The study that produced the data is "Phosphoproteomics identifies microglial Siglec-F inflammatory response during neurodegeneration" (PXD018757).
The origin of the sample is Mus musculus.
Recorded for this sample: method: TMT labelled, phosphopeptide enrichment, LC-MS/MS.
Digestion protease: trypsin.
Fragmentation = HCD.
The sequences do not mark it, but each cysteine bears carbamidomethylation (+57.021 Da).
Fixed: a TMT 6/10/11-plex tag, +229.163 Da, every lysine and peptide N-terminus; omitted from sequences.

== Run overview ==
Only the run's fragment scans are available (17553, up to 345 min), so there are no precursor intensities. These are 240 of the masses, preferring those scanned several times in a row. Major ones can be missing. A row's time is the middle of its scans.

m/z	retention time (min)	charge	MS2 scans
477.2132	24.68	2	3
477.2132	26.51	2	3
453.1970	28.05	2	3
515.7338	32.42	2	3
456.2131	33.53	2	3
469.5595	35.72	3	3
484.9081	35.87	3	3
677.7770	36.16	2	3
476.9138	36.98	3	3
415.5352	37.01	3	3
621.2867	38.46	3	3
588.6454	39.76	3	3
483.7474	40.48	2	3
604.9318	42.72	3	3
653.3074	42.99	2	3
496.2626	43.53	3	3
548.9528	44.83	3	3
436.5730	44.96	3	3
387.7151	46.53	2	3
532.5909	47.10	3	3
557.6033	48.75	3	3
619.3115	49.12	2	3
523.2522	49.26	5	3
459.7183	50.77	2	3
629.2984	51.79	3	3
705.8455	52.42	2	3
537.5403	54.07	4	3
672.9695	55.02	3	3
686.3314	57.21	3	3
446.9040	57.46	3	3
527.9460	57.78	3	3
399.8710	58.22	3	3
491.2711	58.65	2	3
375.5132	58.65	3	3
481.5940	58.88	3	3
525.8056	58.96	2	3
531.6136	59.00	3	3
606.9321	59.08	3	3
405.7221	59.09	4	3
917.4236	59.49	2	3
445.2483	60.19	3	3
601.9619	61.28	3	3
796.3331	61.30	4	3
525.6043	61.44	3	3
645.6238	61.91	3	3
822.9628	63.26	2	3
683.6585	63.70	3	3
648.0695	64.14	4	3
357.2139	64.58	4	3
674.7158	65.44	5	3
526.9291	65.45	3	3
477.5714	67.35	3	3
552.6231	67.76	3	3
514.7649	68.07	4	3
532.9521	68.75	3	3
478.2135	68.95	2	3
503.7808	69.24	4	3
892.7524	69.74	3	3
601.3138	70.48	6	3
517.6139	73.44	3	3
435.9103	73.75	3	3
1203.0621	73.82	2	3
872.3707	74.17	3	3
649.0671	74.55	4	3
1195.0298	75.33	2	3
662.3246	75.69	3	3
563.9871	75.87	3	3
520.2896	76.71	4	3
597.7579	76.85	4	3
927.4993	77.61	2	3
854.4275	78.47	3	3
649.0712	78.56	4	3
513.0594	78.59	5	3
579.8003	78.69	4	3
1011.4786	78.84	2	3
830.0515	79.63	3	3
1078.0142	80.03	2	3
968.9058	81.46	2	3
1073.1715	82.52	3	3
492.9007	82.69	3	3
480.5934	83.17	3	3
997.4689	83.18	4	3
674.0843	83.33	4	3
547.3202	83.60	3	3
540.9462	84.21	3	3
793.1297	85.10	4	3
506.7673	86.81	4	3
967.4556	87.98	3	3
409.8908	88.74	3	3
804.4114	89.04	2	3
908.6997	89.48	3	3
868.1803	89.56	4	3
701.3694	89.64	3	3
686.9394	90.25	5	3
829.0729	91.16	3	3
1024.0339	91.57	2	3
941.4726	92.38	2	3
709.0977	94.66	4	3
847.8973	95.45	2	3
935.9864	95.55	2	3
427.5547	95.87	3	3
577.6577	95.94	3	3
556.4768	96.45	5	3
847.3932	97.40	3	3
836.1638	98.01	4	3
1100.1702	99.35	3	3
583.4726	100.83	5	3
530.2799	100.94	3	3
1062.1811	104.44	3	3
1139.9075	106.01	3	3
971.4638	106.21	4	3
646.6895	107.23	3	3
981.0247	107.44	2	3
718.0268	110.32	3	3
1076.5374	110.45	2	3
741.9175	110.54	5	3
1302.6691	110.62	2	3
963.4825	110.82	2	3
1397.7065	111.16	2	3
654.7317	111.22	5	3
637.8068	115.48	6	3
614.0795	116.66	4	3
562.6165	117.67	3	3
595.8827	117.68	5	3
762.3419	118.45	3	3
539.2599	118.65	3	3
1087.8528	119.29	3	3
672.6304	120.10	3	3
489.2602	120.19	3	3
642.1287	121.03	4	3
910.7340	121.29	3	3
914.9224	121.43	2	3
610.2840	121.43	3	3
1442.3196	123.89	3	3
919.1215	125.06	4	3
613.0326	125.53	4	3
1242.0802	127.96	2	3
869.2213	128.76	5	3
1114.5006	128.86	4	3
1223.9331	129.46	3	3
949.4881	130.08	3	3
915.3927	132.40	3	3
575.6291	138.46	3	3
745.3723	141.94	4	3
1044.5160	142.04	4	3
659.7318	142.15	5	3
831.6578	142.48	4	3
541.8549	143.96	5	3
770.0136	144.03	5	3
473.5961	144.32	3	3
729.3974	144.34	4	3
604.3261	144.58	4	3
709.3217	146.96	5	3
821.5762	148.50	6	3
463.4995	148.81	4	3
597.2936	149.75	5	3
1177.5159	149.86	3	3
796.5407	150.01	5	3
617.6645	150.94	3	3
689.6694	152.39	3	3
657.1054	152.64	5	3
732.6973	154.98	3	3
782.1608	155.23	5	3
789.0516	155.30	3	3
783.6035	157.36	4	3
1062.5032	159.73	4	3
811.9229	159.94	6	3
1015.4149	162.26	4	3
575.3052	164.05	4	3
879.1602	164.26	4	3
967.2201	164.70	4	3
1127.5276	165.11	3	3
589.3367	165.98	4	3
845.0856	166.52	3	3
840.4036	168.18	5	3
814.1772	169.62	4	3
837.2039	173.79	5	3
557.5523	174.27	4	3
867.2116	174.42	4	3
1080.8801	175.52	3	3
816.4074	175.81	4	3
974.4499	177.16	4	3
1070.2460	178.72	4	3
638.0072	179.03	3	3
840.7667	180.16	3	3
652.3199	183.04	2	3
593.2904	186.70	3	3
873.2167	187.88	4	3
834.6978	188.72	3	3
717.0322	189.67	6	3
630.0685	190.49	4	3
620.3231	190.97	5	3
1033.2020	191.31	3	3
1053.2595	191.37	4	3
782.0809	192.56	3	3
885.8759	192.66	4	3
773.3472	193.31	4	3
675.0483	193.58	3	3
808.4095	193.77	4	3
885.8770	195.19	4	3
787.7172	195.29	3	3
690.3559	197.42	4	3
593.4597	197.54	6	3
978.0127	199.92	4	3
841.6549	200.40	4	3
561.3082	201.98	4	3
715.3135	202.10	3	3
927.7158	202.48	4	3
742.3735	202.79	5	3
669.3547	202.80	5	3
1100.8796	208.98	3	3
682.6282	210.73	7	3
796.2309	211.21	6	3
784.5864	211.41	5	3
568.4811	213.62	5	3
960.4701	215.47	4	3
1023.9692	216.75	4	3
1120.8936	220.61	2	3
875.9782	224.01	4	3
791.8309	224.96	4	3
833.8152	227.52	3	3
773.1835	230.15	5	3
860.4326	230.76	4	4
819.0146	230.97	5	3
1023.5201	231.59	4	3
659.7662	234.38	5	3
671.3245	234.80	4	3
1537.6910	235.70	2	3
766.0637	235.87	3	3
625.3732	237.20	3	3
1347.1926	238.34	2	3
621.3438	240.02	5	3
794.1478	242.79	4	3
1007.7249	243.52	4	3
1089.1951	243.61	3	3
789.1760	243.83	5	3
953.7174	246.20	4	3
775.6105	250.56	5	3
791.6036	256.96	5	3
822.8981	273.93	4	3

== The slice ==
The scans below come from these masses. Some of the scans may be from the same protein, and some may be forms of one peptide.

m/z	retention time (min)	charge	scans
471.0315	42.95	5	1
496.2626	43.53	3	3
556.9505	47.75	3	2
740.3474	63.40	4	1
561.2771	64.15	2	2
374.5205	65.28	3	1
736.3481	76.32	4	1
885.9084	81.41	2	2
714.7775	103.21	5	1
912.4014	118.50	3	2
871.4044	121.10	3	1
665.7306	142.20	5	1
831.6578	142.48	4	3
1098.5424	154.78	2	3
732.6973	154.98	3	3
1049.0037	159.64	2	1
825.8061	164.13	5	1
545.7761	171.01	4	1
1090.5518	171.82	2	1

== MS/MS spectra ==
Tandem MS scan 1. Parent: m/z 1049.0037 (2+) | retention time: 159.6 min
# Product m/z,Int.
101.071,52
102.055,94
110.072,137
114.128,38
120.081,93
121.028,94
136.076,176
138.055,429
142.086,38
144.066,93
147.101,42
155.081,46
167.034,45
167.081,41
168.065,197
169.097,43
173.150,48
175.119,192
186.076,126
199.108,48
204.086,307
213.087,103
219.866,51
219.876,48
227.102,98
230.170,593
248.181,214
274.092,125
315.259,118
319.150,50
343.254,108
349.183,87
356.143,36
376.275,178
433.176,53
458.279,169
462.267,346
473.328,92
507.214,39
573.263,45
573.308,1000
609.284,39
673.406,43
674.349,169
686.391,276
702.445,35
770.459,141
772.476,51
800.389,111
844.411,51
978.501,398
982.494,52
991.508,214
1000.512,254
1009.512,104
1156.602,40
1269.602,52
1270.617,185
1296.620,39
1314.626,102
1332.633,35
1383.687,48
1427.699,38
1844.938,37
Best hit: IDDIPGLSDTS(ph)PDLSSR
Chance of being right: 0.75
Other possibilities: IDDIPGLSDT(ph)SPDLSSR, probability 0.15; IDDIPGLS(ph)DTSPDLSSR, probability 0.05
Matched peaks for the leading candidate: 573.308 b3 | 230.170 intact tag | 462.267 y4 | 686.391 b4 | 175.119 y1 | 674.349 y6 | 458.279 b2 | 315.259 a1 | 343.254 b1 | 349.183 y3 | 844.411 y8-H3PO4

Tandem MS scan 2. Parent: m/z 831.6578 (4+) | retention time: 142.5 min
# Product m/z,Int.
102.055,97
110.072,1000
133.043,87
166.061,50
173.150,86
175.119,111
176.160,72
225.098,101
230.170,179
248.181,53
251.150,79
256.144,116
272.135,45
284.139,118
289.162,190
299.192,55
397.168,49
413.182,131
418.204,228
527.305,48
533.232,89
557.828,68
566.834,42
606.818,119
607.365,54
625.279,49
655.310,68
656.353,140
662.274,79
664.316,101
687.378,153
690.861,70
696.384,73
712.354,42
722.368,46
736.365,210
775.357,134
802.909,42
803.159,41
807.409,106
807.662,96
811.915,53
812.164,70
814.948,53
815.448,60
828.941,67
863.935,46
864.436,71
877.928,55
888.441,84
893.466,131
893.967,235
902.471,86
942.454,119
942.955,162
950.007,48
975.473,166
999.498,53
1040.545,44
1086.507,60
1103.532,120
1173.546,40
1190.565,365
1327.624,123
Best hit: S(ph)IDKTEVCPWEIHSQSLLEDENR
Chance of being right: 0.99
Matched peaks: 110.072 immonium H | 1190.565 y10 | 893.967 b11-H3PO4^2+ isotope | 418.204 y3 | 736.365 b8^2+ | 289.162 y2 | 230.170 intact tag | 975.473 y8 | 942.955 b11^2+ isotope | 687.378 b8-H3PO4^2+ | 656.353 b7^2+ | 775.357 y6 | 413.182 internal PWE | 893.466 b11-H3PO4^2+ | 1327.624 y11 | 1103.532 y9 | 606.818 b6^2+ | 942.454 b11^2+ | 284.139 internal PW | 256.144 internal PW-CO | 175.119 y1 | 664.316 y11^2+ | 225.098 internal HS | 102.055 immonium E | 533.232 y4 | 133.043 immonium C(cam) | 888.441 y7 | 662.274 y5 | 251.150 internal IH | 557.828 b6-H3PO4^2+ | 655.310 y11-H2O^2+ | 828.941 b10-H3PO4^2+ | 1086.507 y9-NH3 | 877.928 b10^2+ | 607.365 b7-H3PO4^2+ | 625.279 b3 | 397.168 b1 | 527.305 b3-H3PO4 | 950.007 b12-H3PO4^2+ | 272.135 y2-NH3 | 1173.546 y10-NH3

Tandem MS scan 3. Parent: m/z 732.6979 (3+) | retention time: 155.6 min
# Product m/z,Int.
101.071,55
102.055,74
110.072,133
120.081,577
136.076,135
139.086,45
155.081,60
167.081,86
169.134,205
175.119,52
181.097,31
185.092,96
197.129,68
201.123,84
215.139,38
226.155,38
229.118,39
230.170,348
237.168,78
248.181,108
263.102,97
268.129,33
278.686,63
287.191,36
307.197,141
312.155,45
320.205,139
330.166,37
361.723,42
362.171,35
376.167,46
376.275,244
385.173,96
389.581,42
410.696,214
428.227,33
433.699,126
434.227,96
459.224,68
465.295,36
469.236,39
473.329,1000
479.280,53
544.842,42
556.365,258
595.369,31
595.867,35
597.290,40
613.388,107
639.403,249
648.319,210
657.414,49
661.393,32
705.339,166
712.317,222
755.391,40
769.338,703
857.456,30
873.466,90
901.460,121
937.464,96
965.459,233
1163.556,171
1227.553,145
Best hit: GM(ox)YDGPVFDLTTT(ph)PK
Chance of being right: 0.99
Matched peaks: 473.329 y2 | 769.338 b5 | 120.081 immonium F | 230.170 intact tag | 556.365 y3-H3PO4 | 376.275 y1 | 965.459 b7 | 712.317 b4 | 648.319 b4-CH4SO | 169.134 internal PV-CO | 1163.556 b9-CH4SO | 705.339 b5-CH4SO | 1227.553 b9 | 136.076 immonium Y | 901.460 b7-CH4SO | 263.102 internal FD | 937.464 a7 | 434.227 b2 | 201.123 internal DL-CO | 237.168 y2^2+ | 459.224 internal PVFD | 197.129 internal PV | 278.686 y3-H3PO4^2+ | 155.081 internal GP | 657.414 y4-H3PO4 | 312.155 internal DLT-H2O | 597.290 b3 | 755.391 y4 | 229.118 internal DL | 215.139 internal LT | 330.166 internal DLT | 287.191 b1 | 362.171 internal VFD

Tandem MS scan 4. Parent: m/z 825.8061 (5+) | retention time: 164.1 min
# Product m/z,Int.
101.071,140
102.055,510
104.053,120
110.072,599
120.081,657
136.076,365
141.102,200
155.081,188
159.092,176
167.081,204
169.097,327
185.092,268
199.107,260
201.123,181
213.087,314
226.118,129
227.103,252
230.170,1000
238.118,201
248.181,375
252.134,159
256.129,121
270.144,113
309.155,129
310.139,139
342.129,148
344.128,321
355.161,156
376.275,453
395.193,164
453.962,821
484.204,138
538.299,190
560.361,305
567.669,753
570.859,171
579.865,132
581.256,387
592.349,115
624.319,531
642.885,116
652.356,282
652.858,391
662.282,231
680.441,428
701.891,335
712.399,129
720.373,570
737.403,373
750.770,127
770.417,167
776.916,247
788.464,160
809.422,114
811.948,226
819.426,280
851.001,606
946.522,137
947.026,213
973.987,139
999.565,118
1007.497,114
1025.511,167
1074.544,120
Best hit: SGSYLNSSINS(ph)AWSEHS(ph)LDPEDIRDELKK
Chance of being right: 0.35
Other possibilities: SGSYLNSSINSAWS(ph)EHS(ph)LDPEDIRDELKK, probability 0.30; SGSYLNS(ph)SINSAWSEHS(ph)LDPEDIRDELKK, probability 0.10; SGSYLNSSINS(ph)AWS(ph)EHSLDPEDIRDELKK, probability 0.05; other, probability 0.20
Matched peaks for the leading candidate: 230.170 intact tag | 453.962 y7^3+ | 567.669 y10^3+ | 851.001 y10^2+ | 110.072 immonium H | 624.319 b4 | 102.055 immonium E | 376.275 y1 | 680.441 y7^2+ | 737.403 b5 | 136.076 immonium Y | 159.092 immonium W | 1025.511 b8 | 342.129 internal DPE | 999.565 y13-H3PO4^2+ | 1007.497 b8-H2O

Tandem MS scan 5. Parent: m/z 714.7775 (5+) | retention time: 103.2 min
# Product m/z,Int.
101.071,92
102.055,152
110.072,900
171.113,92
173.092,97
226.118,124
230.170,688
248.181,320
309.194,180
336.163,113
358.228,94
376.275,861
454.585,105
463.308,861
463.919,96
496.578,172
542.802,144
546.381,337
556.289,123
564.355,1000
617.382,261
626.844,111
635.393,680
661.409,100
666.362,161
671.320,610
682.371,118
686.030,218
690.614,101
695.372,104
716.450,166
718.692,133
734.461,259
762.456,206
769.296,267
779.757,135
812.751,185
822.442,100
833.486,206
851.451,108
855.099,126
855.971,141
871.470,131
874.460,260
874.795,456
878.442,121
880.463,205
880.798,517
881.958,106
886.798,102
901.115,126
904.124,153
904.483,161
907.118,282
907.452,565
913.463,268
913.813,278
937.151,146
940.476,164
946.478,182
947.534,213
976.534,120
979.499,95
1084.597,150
Best hit: RKSSS(ph)S(ph)VHLMEPQTTVVHNATDGIK
Chance of being right: 0.20
Other possibilities: RKS(ph)SSS(ph)VHLMEPQTTVVHNATDGIK, probability 0.15; RKSS(ph)SS(ph)VHLMEPQTTVVHNATDGIK, probability 0.15; RKSS(ph)S(ph)SVHLMEPQTTVVHNATDGIK, probability 0.15; other, probability 0.35
Matched peaks for the leading candidate: 110.072 immonium H | 376.275 y1 | 230.170 intact tag | 546.381 y3 | 947.534 y7 | 762.456 y5 | 833.486 y6 | 496.578 b8^3+ | 102.055 immonium E | 1084.597 b5 | 542.802 b5^2+ | 626.844 b7-H3PO4^2+ | 881.958 b11-H3PO4^2+ | 695.372 b8-H3PO4^2+ | 661.409 y4 | 101.071 immonium Q
Likely co-fragmented peptide: QES(ph)DPEDDDVKKPALQSSVVATSK (5+, m/z 714.78): 463.308 y2 | 564.355 y3 | 635.393 y4 | 734.461 y5 | 769.296 b4

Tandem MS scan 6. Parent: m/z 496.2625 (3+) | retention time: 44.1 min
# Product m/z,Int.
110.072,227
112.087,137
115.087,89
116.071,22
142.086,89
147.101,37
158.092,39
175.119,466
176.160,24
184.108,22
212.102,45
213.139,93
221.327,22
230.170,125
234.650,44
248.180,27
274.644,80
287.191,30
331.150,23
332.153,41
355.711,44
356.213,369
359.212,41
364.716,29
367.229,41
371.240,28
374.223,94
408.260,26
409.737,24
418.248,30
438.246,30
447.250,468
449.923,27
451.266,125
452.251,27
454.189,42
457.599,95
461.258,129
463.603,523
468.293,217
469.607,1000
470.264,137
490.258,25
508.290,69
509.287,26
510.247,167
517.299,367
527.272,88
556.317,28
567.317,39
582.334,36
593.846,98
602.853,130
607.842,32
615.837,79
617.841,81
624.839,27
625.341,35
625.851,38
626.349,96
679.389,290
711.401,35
Best hit: GS(ph)PTRPNPPVR
Chance of being right: 0.98
Matched peaks: 463.603 prec-H3PO4^3+ | 175.119 y1 | 356.213 b2-H3PO4 | 517.299 y9^2+ | 679.389 y6 | 468.293 y4 | 510.247 b7^2+ | 112.087 immonium R-NH3 | 461.258 b7-H3PO4^2+ | 230.170 intact tag | 451.266 y4-NH3 | 508.290 y9-H2O^2+ | 212.102 internal PN | 355.711 b5-H3PO4^2+ | 234.650 y4^2+ | 454.189 b2 | 158.092 y1-NH3 | 582.334 y5 | 607.842 b10-H3PO4^2+ | 287.191 b1 | 418.248 y7^2+ | 371.240 y3 | 490.258 prec-H2O^3+ | 409.737 y7-NH3^2+ | 184.108 internal PN-CO

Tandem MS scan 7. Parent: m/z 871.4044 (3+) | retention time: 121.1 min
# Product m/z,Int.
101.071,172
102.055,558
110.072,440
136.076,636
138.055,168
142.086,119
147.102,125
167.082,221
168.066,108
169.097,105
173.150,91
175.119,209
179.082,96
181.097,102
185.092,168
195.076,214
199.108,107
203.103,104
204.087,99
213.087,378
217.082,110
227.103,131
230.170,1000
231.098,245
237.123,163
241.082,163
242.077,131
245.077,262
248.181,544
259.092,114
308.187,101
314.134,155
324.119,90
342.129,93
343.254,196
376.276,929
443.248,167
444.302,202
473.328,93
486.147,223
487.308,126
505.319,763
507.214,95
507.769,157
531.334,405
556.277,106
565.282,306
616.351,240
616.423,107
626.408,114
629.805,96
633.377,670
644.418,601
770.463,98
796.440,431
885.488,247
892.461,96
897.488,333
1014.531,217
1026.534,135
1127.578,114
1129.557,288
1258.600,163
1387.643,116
Best hit: LTSIGS(ph)DEDEETETYQEK
Chance of being right: 0.99
Matched peaks: 230.170 intact tag | 376.276 y1 | 505.319 y2 | 633.377 y3 | 136.076 immonium Y | 644.418 b4 | 102.055 immonium E | 796.440 y4 | 531.334 b3 | 213.087 internal ET-H2O | 897.488 y5 | 1129.557 b9-H3PO4 | 245.077 internal DE | 885.488 b7-H3PO4 | 231.098 internal ET | 616.351 y3-NH3 | 1014.531 b8-H3PO4 | 444.302 b2 | 343.254 b1 | 101.071 immonium Q | 1258.600 b10-H3PO4 | 241.082 internal EE-H2O | 1026.534 y6 | 487.308 y2-H2O | 1387.643 b11-H3PO4 | 1127.578 y7 | 259.092 internal EE | 626.408 b4-H2O | 217.082 internal DE-CO | 616.423 a4 | 203.103 internal ET-CO | 308.187 y3-H2O^2+ | 770.463 b6-H3PO4

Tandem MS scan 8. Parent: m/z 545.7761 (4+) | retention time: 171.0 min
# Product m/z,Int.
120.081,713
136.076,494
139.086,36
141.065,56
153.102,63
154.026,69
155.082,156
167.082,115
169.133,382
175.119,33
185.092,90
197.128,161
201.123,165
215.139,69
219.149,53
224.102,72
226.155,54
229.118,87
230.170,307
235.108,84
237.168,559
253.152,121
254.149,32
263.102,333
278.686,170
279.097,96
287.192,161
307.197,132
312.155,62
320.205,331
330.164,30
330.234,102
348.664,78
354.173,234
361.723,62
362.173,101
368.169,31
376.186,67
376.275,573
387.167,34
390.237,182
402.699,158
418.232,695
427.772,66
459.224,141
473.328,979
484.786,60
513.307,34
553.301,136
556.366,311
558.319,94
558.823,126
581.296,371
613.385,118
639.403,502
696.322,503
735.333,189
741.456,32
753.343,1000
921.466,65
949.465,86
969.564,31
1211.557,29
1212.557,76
Against scan 3, the neutral mass is about 16.00 Da lighter. The peaks in common include scan 3's b1, y1, y2 and y2^2+. Shifted by that mass: scan 3's b2 to 418.232, b3 to 581.296, b4 to 696.322, b5 to 753.343, b7 to 949.465.
Best hit: GMYDGPVFDLTTT(ph)PK
Chance of being right: 0.95
Matched peaks: 753.343 b5 | 473.328 y2 | 120.081 immonium F | 418.232 b2 | 376.275 y1 | 237.168 y2^2+ | 696.322 b4 | 136.076 immonium Y | 169.133 internal PV-CO | 581.296 b3 | 263.102 internal FD | 556.366 y3-H3PO4 | 230.170 intact tag | 735.333 b5-H2O | 390.237 a2 | 278.686 y3-H3PO4^2+ | 201.123 internal DL-CO | 197.128 internal PV | 287.192 b1 | 155.082 internal GP | 459.224 internal PVFD | 553.301 a3 | 362.173 internal VFD | 279.097 internal YD | 229.118 internal DL | 949.465 b7 | 235.108 internal FD-CO | 215.139 internal LT | 376.186 internal FDL | 921.466 a7 | 312.155 internal DLT-H2O | 254.149 internal GPV | 330.164 internal DLT | 1211.557 b9

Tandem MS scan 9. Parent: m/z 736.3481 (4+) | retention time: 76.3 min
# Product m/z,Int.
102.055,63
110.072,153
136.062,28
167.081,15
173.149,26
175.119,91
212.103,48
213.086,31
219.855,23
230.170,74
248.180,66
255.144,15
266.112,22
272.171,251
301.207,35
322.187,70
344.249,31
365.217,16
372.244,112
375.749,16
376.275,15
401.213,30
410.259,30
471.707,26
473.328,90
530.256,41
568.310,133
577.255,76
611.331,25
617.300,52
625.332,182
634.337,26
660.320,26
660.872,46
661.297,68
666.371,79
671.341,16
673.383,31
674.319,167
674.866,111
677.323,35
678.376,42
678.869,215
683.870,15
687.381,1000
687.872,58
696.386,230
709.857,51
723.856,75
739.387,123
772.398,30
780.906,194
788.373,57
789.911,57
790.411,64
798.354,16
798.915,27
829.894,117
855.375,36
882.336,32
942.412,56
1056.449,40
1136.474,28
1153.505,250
Best hit: KYS(ph)NSDNVETIPNSGHMEEPR
Chance of being right: 0.85
Other possibilities: KYSNS(ph)DNVETIPNSGHMEEPR, probability 0.10
Matched peaks for the leading candidate: 272.171 y2 | 1153.505 y10 | 625.332 b7-H3PO4^2+ | 674.319 b7^2+ | 110.072 immonium H | 568.310 b6-H3PO4^2+ | 739.387 b9-H3PO4^2+ | 829.894 b10-H2O^2+ | 674.866 b8-H3PO4^2+ | 175.119 y1 | 577.255 y10^2+ | 723.856 b8^2+ | 230.170 intact tag | 661.297 y5 | 790.411 b10-H3PO4^2+ isotope | 102.055 immonium E | 789.911 b10-H3PO4^2+ | 788.373 b9^2+ | 942.412 y8 | 617.300 b6^2+ | 212.103 internal PN | 530.256 y4 | 1056.449 y9 | 855.375 y7 | 410.259 b3-H3PO4^2+ | 401.213 y3 | 1136.474 y10-NH3 | 471.707 y8^2+ | 798.354 y6 | 375.749 b2^2+ | 255.144 y2-NH3

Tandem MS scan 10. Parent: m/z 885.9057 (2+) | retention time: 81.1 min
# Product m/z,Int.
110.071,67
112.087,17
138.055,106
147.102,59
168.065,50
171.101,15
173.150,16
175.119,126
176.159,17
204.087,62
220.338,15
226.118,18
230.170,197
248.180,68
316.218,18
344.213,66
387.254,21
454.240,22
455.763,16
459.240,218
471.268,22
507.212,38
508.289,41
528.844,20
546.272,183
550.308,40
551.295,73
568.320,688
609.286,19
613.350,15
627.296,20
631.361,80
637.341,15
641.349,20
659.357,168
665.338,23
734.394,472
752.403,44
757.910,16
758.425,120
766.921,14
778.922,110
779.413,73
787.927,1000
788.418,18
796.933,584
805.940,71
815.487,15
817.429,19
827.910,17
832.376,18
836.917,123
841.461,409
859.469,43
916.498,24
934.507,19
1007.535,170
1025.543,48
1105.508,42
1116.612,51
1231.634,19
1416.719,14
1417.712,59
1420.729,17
Best hit: NDSIVT(ph)PS(ph)PPQAR
Chance of being right: 0.99
Matched peaks: 568.320 y5 | 734.394 y7-H3PO4 | 841.461 b6-H3PO4 | 459.240 b2 | 230.170 intact tag | 546.272 b3 | 659.357 b4 | 175.119 y1 | 836.917 prec-H3PO4^2+ | 758.425 b5 | 631.361 a4 | 551.295 y5-NH3 | 344.213 b1 | 1105.508 b8-H3PO4 | 471.268 y4 | 454.240 y4-NH3 | 641.349 b4-H2O | 832.376 y7 | 226.118 internal PQ | 316.218 a1 | 112.087 immonium R-NH3 | 637.341 y6-H3PO4

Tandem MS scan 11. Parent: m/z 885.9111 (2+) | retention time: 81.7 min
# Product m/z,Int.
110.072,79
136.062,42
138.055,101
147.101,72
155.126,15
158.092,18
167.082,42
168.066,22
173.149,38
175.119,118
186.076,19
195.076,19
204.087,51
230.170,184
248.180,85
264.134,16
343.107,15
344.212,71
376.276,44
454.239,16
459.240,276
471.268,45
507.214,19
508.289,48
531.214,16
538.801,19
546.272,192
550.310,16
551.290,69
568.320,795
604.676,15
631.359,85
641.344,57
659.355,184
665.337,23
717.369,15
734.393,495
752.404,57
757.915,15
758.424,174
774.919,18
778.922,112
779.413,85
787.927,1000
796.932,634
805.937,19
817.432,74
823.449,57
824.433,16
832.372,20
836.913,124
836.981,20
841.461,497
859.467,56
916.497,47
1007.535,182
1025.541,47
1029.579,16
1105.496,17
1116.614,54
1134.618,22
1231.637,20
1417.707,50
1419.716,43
Same precursor as scan 10. Shared peaks include scan 10's b2, b3, b4, b5, y1, y4, y5 and y7.
Best hit: NDSIVT(ph)PS(ph)PPQAR
Chance of being right: 0.99
Matched peaks: 568.320 y5 | 841.461 b6-H3PO4 | 734.393 y7-H3PO4 | 459.240 b2 | 546.272 b3 | 230.170 intact tag | 659.355 b4 | 758.424 b5 | 836.913 prec-H3PO4^2+ | 175.119 y1 | 631.359 a4 | 344.212 b1 | 551.290 y5-NH3 | 641.344 b4-H2O | 471.268 y4 | 832.372 y7 | 158.092 y1-NH3 | 454.239 y4-NH3

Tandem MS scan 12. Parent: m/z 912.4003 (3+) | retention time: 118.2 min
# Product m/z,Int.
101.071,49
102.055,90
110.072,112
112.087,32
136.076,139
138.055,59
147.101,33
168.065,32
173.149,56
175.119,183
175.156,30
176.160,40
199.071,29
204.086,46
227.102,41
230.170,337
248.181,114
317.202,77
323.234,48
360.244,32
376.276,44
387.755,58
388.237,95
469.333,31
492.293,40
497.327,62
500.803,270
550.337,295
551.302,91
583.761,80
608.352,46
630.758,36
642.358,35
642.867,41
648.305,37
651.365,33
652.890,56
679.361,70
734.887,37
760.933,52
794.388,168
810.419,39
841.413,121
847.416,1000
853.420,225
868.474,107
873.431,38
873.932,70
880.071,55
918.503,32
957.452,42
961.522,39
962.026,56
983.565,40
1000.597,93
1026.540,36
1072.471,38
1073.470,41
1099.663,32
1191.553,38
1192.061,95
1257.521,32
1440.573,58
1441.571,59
Best hit: SAYQDYDS(ph)DS(ph)DVPEELKR
Chance of being right: 0.98
Matched peaks: 230.170 intact tag | 550.337 y7^2+ | 500.803 y6^2+ | 175.119 y1 | 794.388 b5 | 136.076 immonium Y | 388.237 b2 | 1000.597 y6 | 551.302 b3 | 102.055 immonium E | 317.202 b1 | 679.361 b4 | 387.755 y4^2+ | 101.071 immonium Q | 323.234 y3^2+ | 957.452 b6 | 1073.470 b7 isotope | 983.565 y6-NH3 | 492.293 y6-NH3^2+ | 1072.471 b7 | 642.358 y9-H3PO4^2+ | 651.365 a4 | 112.087 immonium R-NH3 | 360.244 a2 | 1099.663 y7

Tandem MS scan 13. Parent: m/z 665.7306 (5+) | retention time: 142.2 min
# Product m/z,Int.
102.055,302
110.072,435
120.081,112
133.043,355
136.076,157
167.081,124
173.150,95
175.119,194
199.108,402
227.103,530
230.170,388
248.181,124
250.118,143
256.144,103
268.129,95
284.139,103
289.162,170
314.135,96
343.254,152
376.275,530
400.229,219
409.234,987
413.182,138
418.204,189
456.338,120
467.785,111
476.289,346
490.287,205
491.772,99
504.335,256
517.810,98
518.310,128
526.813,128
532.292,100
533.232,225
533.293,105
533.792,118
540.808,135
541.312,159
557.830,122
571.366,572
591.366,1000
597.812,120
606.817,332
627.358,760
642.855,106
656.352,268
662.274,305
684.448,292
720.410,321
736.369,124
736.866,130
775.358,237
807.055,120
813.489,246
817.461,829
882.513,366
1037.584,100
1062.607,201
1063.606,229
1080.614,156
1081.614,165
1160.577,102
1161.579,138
Best hit: S(ph)IDKTEVCPWEIHSQSLLEDENR at M+1
Chance of being right: 0.80
Other possibilities: SIDKT(ph)EVCPWEIHSQSLLEDENR at M+1, probability 0.05; other, probability 0.15
Matched peaks for the leading candidate: 110.072 immonium H | 230.170 intact tag | 133.043 immonium C(cam) | 606.817 b6^2+ | 662.274 y5 | 102.055 immonium E | 656.352 b7^2+ | 775.358 y6 | 533.232 y4 | 175.119 y1 | 418.204 y3 | 289.162 y2 | 736.866 b8^2+ isotope | 736.369 b8^2+ | 557.830 b6-H3PO4^2+ | 597.812 b6-H2O^2+ | 533.792 b5-H2O^2+ isotope | 533.293 b5-H2O^2+ | 491.772 b4^2+

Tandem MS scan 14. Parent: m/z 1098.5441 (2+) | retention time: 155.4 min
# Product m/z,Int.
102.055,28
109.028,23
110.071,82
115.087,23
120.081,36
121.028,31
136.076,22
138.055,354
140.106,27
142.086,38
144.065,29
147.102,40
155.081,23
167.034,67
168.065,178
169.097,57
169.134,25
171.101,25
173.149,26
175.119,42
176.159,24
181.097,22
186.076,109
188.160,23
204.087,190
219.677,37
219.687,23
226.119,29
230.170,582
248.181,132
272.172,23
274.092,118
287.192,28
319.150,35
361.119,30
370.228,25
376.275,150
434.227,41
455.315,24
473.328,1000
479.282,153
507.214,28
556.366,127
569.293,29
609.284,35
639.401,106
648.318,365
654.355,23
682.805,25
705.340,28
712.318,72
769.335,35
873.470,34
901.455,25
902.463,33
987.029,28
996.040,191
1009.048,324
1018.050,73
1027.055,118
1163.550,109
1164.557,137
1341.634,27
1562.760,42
The same neutral mass as scan 3, in a different charge state and at about the same time. Recurring here: scan 3's b1, b2, b4, b5, y1 and y2.
Best hit: GM(ox)YDGPVFDLTTT(ph)PK
Chance of being right: 0.95
Matched peaks: 473.328 y2 | 230.170 intact tag | 648.318 b4-CH4SO | 376.275 y1 | 1164.557 b9-CH4SO isotope | 556.366 y3-H3PO4 | 1163.550 b9-CH4SO | 712.318 b4 | 434.227 b2 | 120.081 immonium F | 769.335 b5 | 569.293 a3 | 705.340 b5-CH4SO | 287.192 b1 | 901.455 b7-CH4SO | 370.228 b2-CH4SO | 455.315 y2-H2O | 136.076 immonium Y

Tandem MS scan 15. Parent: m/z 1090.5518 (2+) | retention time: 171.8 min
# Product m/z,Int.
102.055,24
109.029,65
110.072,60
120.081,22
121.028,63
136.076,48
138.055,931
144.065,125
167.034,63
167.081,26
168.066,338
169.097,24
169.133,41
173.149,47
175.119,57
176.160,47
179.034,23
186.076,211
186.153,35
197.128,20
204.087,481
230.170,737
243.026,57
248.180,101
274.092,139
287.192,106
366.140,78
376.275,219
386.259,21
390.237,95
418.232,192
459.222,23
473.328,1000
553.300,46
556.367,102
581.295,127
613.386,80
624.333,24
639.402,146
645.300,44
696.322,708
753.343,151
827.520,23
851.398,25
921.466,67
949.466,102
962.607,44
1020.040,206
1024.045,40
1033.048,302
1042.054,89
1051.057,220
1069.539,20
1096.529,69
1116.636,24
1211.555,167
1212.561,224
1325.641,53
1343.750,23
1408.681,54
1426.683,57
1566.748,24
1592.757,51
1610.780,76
Same neutral mass as scan 8, at another charge. The peaks in common include that scan's b2, b3, b4, b5, b7, b9, y1 and y2.
Best hit: GMYDGPVFDLTTT(ph)PK
Chance of being right: 0.80
Other possibilities: GMYDGPVFDLT(ph)TTPK, probability 0.10; GMYDGPVFDLTT(ph)TPK, probability 0.05
Matched peaks for the leading candidate: 473.328 y2 | 230.170 intact tag | 696.322 b4 | 1212.561 b9 isotope | 376.275 y1 | 418.232 b2 | 1211.555 b9 | 753.343 b5 | 581.295 b3 | 287.192 b1 | 949.466 b7 | 556.367 y3-H3PO4 | 390.237 a2 | 1096.529 b8 | 921.466 a7 | 136.076 immonium Y | 553.300 a3 | 459.222 internal PVFD | 120.081 immonium F

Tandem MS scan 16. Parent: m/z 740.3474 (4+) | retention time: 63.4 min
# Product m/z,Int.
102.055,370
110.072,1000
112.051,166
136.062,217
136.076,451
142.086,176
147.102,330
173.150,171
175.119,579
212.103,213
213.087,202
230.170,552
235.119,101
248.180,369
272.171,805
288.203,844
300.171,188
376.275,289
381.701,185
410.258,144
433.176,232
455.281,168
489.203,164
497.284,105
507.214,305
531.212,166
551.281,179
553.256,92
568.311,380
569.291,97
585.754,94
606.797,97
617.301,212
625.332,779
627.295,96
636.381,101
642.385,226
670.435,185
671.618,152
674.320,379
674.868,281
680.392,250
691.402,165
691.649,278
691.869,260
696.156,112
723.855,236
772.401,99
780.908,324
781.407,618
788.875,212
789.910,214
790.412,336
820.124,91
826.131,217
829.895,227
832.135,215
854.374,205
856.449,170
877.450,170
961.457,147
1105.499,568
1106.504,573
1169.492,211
Relative to scan 9, the neutral mass is about 16.00 Da heavier. The peaks in common include scan 9's b6^2+, b7^2+, b8^2+, y1 and y2. Moved by the same mass: that scan's y10 to 1169.492.
Best hit: KYS(ph)NSDNVETIPNSGHM(ox)EEPR
Chance of being right: 0.85
Other possibilities: KYSNS(ph)DNVETIPNSGHM(ox)EEPR, probability 0.05
Matched peaks for the leading candidate: 110.072 immonium H | 272.171 y2 | 625.332 b7-H3PO4^2+ | 175.119 y1 | 1106.504 y10-CH4SO isotope | 1105.499 y10-CH4SO | 230.170 intact tag | 136.076 immonium Y | 568.311 b6-H3PO4^2+ | 674.320 b7^2+ | 102.055 immonium E | 790.412 b10-H3PO4^2+ isotope | 674.868 b8-H3PO4^2+ | 723.855 b8^2+ | 829.895 b10-H2O^2+ | 789.910 b10-H3PO4^2+ | 617.301 b6^2+ | 1169.492 y10 | 410.258 b3-H3PO4^2+

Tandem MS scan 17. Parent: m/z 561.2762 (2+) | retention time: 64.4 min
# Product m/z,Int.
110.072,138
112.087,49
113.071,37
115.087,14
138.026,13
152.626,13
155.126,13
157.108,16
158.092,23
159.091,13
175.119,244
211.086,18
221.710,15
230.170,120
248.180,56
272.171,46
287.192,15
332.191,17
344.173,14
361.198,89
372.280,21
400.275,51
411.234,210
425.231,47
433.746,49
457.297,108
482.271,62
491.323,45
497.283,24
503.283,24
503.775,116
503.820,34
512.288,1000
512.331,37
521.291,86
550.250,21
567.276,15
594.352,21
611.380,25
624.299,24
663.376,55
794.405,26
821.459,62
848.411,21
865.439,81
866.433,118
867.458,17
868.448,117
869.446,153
Best hit: GLGHS(ph)WR
Chance of being right: 0.99
Matched peaks: 512.288 prec-H3PO4^2+ | 175.119 y1 | 110.072 immonium H | 230.170 intact tag | 457.297 b3 | 361.198 y2 | 663.376 b5-H3PO4 | 400.275 b2 | 112.087 immonium R-NH3 | 425.231 b6-H3PO4^2+ | 624.299 y5-H3PO4 | 158.092 y1-NH3 | 372.280 a2 | 594.352 b4 | 332.191 b5-H3PO4^2+ | 157.108 y1-H2O | 287.192 b1 | 567.276 y4-H3PO4 | 344.173 y2-NH3 | 159.091 immonium W

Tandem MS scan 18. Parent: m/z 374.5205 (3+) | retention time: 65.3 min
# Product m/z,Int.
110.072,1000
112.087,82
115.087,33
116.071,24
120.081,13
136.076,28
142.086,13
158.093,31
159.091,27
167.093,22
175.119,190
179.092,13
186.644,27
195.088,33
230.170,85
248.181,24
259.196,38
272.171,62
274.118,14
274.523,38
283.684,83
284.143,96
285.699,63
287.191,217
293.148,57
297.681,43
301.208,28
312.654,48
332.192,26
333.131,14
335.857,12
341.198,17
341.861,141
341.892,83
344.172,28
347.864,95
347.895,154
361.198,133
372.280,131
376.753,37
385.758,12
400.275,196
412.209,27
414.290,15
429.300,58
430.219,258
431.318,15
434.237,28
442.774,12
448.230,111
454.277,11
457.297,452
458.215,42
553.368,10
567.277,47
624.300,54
Same neutral mass as scan 17, at another charge. Shared peaks include that scan's b1, b2, b3, y1 and y2.
Best hit: GLGHS(ph)WR
Chance of being right: 0.99
Matched peaks: 110.072 immonium H | 457.297 b3 | 430.219 y3-H3PO4 | 287.191 b1 | 400.275 b2 | 175.119 y1 | 341.861 prec-H3PO4^3+ | 361.198 y2 | 372.280 a2 | 284.143 y4-H3PO4^2+ | 230.170 intact tag | 112.087 immonium R-NH3 | 429.300 a3 | 624.300 y5-H3PO4 | 312.654 y5-H3PO4^2+ | 567.277 y4-H3PO4 | 297.681 b4^2+ | 259.196 a1 | 195.088 internal GH | 158.093 y1-NH3 | 344.172 y2-NH3 | 159.091 immonium W | 332.192 b5-H3PO4^2+ | 167.093 internal GH-CO | 333.131 y4^2+

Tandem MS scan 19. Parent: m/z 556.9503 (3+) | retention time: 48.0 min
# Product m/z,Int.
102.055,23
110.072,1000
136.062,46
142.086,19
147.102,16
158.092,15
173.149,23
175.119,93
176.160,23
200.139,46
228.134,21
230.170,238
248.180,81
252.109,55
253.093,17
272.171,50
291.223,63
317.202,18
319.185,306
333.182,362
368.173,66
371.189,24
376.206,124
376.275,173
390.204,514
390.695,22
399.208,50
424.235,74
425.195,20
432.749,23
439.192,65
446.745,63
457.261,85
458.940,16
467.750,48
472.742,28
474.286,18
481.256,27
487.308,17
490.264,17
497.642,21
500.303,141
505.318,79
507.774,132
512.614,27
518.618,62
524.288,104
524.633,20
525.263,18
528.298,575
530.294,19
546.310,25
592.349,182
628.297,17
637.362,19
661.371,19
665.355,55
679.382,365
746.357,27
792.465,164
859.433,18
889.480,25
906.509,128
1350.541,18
Best hit: SAS(ph)AHNLSSEK
Chance of being right: 0.95
Matched peaks: 110.072 immonium H | 528.298 b4-H3PO4 | 390.204 b6-H3PO4^2+ | 679.382 y4 | 333.182 b5-H3PO4^2+ | 230.170 intact tag | 592.349 y3 | 376.275 y1 | 792.465 y5 | 906.509 y6 | 524.288 prec-H3PO4^3+ | 457.261 b3-H3PO4 | 505.318 y2 | 439.192 b6^2+ | 446.745 b7-H3PO4^2+ | 252.109 internal HN | 665.355 b5-H3PO4 | 200.139 internal NL-CO | 889.480 y6-NH3 | 102.055 immonium E | 228.134 internal NL | 661.371 y4-H2O | 317.202 b1 | 487.308 y2-H2O | 490.264 b8-H3PO4^2+

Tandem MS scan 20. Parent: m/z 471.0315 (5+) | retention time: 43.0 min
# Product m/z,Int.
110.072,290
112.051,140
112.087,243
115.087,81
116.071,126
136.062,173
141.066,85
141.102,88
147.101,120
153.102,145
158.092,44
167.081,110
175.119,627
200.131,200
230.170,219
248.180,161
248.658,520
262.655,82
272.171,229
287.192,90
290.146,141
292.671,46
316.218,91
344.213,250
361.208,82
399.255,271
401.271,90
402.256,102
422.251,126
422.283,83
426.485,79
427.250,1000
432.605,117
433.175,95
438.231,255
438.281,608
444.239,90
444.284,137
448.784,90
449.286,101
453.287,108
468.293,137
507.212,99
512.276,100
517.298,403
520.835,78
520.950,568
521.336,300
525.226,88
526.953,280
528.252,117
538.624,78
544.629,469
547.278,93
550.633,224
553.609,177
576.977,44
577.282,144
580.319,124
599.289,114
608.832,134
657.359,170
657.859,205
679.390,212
Relative to scan 6, this peptide measures about 864.36 Da heavier. The peaks in common include that scan's b1, y1, y4, y6 and y9^2+.
Best hit: GGT(ph)PAGSTRGS(ph)PTRPNPPVR
Chance of being right: 0.95
Matched peaks: 427.250 b3-H3PO4 | 175.119 y1 | 517.298 y9^2+ | 344.213 b2 | 112.087 immonium R-NH3 | 230.170 intact tag | 679.390 y6 | 553.609 y15^3+ | 577.282 y16^3+ | 468.293 y4 | 580.319 y11-H3PO4^2+ | 507.212 b3-H2O | 316.218 a2 | 287.192 b1 | 525.226 b3 | 158.092 y1-NH3

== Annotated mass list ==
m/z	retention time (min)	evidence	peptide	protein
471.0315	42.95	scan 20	GGT(ph)PAGSTRGS(ph)PTRPNPPVR	Dpysl3
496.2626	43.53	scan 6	GS(ph)PTRPNPPVR	Dpysl3
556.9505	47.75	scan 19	SAS(ph)AHNLSSEK	Gpr158
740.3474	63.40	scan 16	KYS(ph)NSDNVETIPNSGHM(ox)EEPR (site uncertain)	Gpr158
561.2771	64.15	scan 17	GLGHS(ph)WR	Gpr158
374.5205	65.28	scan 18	GLGHS(ph)WR	Gpr158
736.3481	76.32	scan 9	KYS(ph)NSDNVETIPNSGHMEEPR (site uncertain)	Gpr158
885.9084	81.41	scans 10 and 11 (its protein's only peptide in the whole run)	NDSIVT(ph)PS(ph)PPQAR	Mff (rests on one peptide)
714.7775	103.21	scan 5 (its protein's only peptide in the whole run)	RKSSS(ph)S(ph)VHLMEPQTTVVHNATDGIK (only a guess)	Camk2g, if the peptide is right (rests on one peptide)
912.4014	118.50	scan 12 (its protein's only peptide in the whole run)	SAYQDYDS(ph)DS(ph)DVPEELKR	Vps50 (rests on one peptide)
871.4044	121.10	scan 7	LTSIGS(ph)DEDEETETYQEK	Slc12a6
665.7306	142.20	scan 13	S(ph)IDKTEVCPWEIHSQSLLEDENR at M+1 (site uncertain)	Gpr158
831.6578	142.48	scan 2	S(ph)IDKTEVCPWEIHSQSLLEDENR	Gpr158
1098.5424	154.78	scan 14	GM(ox)YDGPVFDLTTT(ph)PK	Dpysl3
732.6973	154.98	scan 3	GM(ox)YDGPVFDLTTT(ph)PK	Dpysl3
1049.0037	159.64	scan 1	IDDIPGLSDTS(ph)PDLSSR (site uncertain)	Slc12a6
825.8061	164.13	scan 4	SGSYLNSSINS(ph)AWSEHS(ph)LDPEDIRDELKK (only a guess)	Gpr158, if the peptide is right
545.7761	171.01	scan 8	GMYDGPVFDLTTT(ph)PK	Dpysl3
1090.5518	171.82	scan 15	GMYDGPVFDLTTT(ph)PK (site uncertain)	Dpysl3

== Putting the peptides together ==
- Scans 1 and 7: 2 peptides of Solute carrier family 12 member 6 (Slc12a6, Q924N4). These scans cover residues 22-38 and 1027-1044 of its 1150 residues.
- Scans 2, 9, 13, 16, 17, 18 and 19: 4 peptides of Metabotropic glycine receptor (Gpr158, Q8C419). These scans cover residues 245-251, 879-889, 942-962 and 1059-1081 of its 1200 residues. Scan 4 may belong here too.
- Scans 3, 6, 8, 14, 15 and 20: 3 peptides of Dihydropyrimidinase-related protein 3 (Dpysl3, Q62188). These scans cover residues 497-531 of its 570 residues.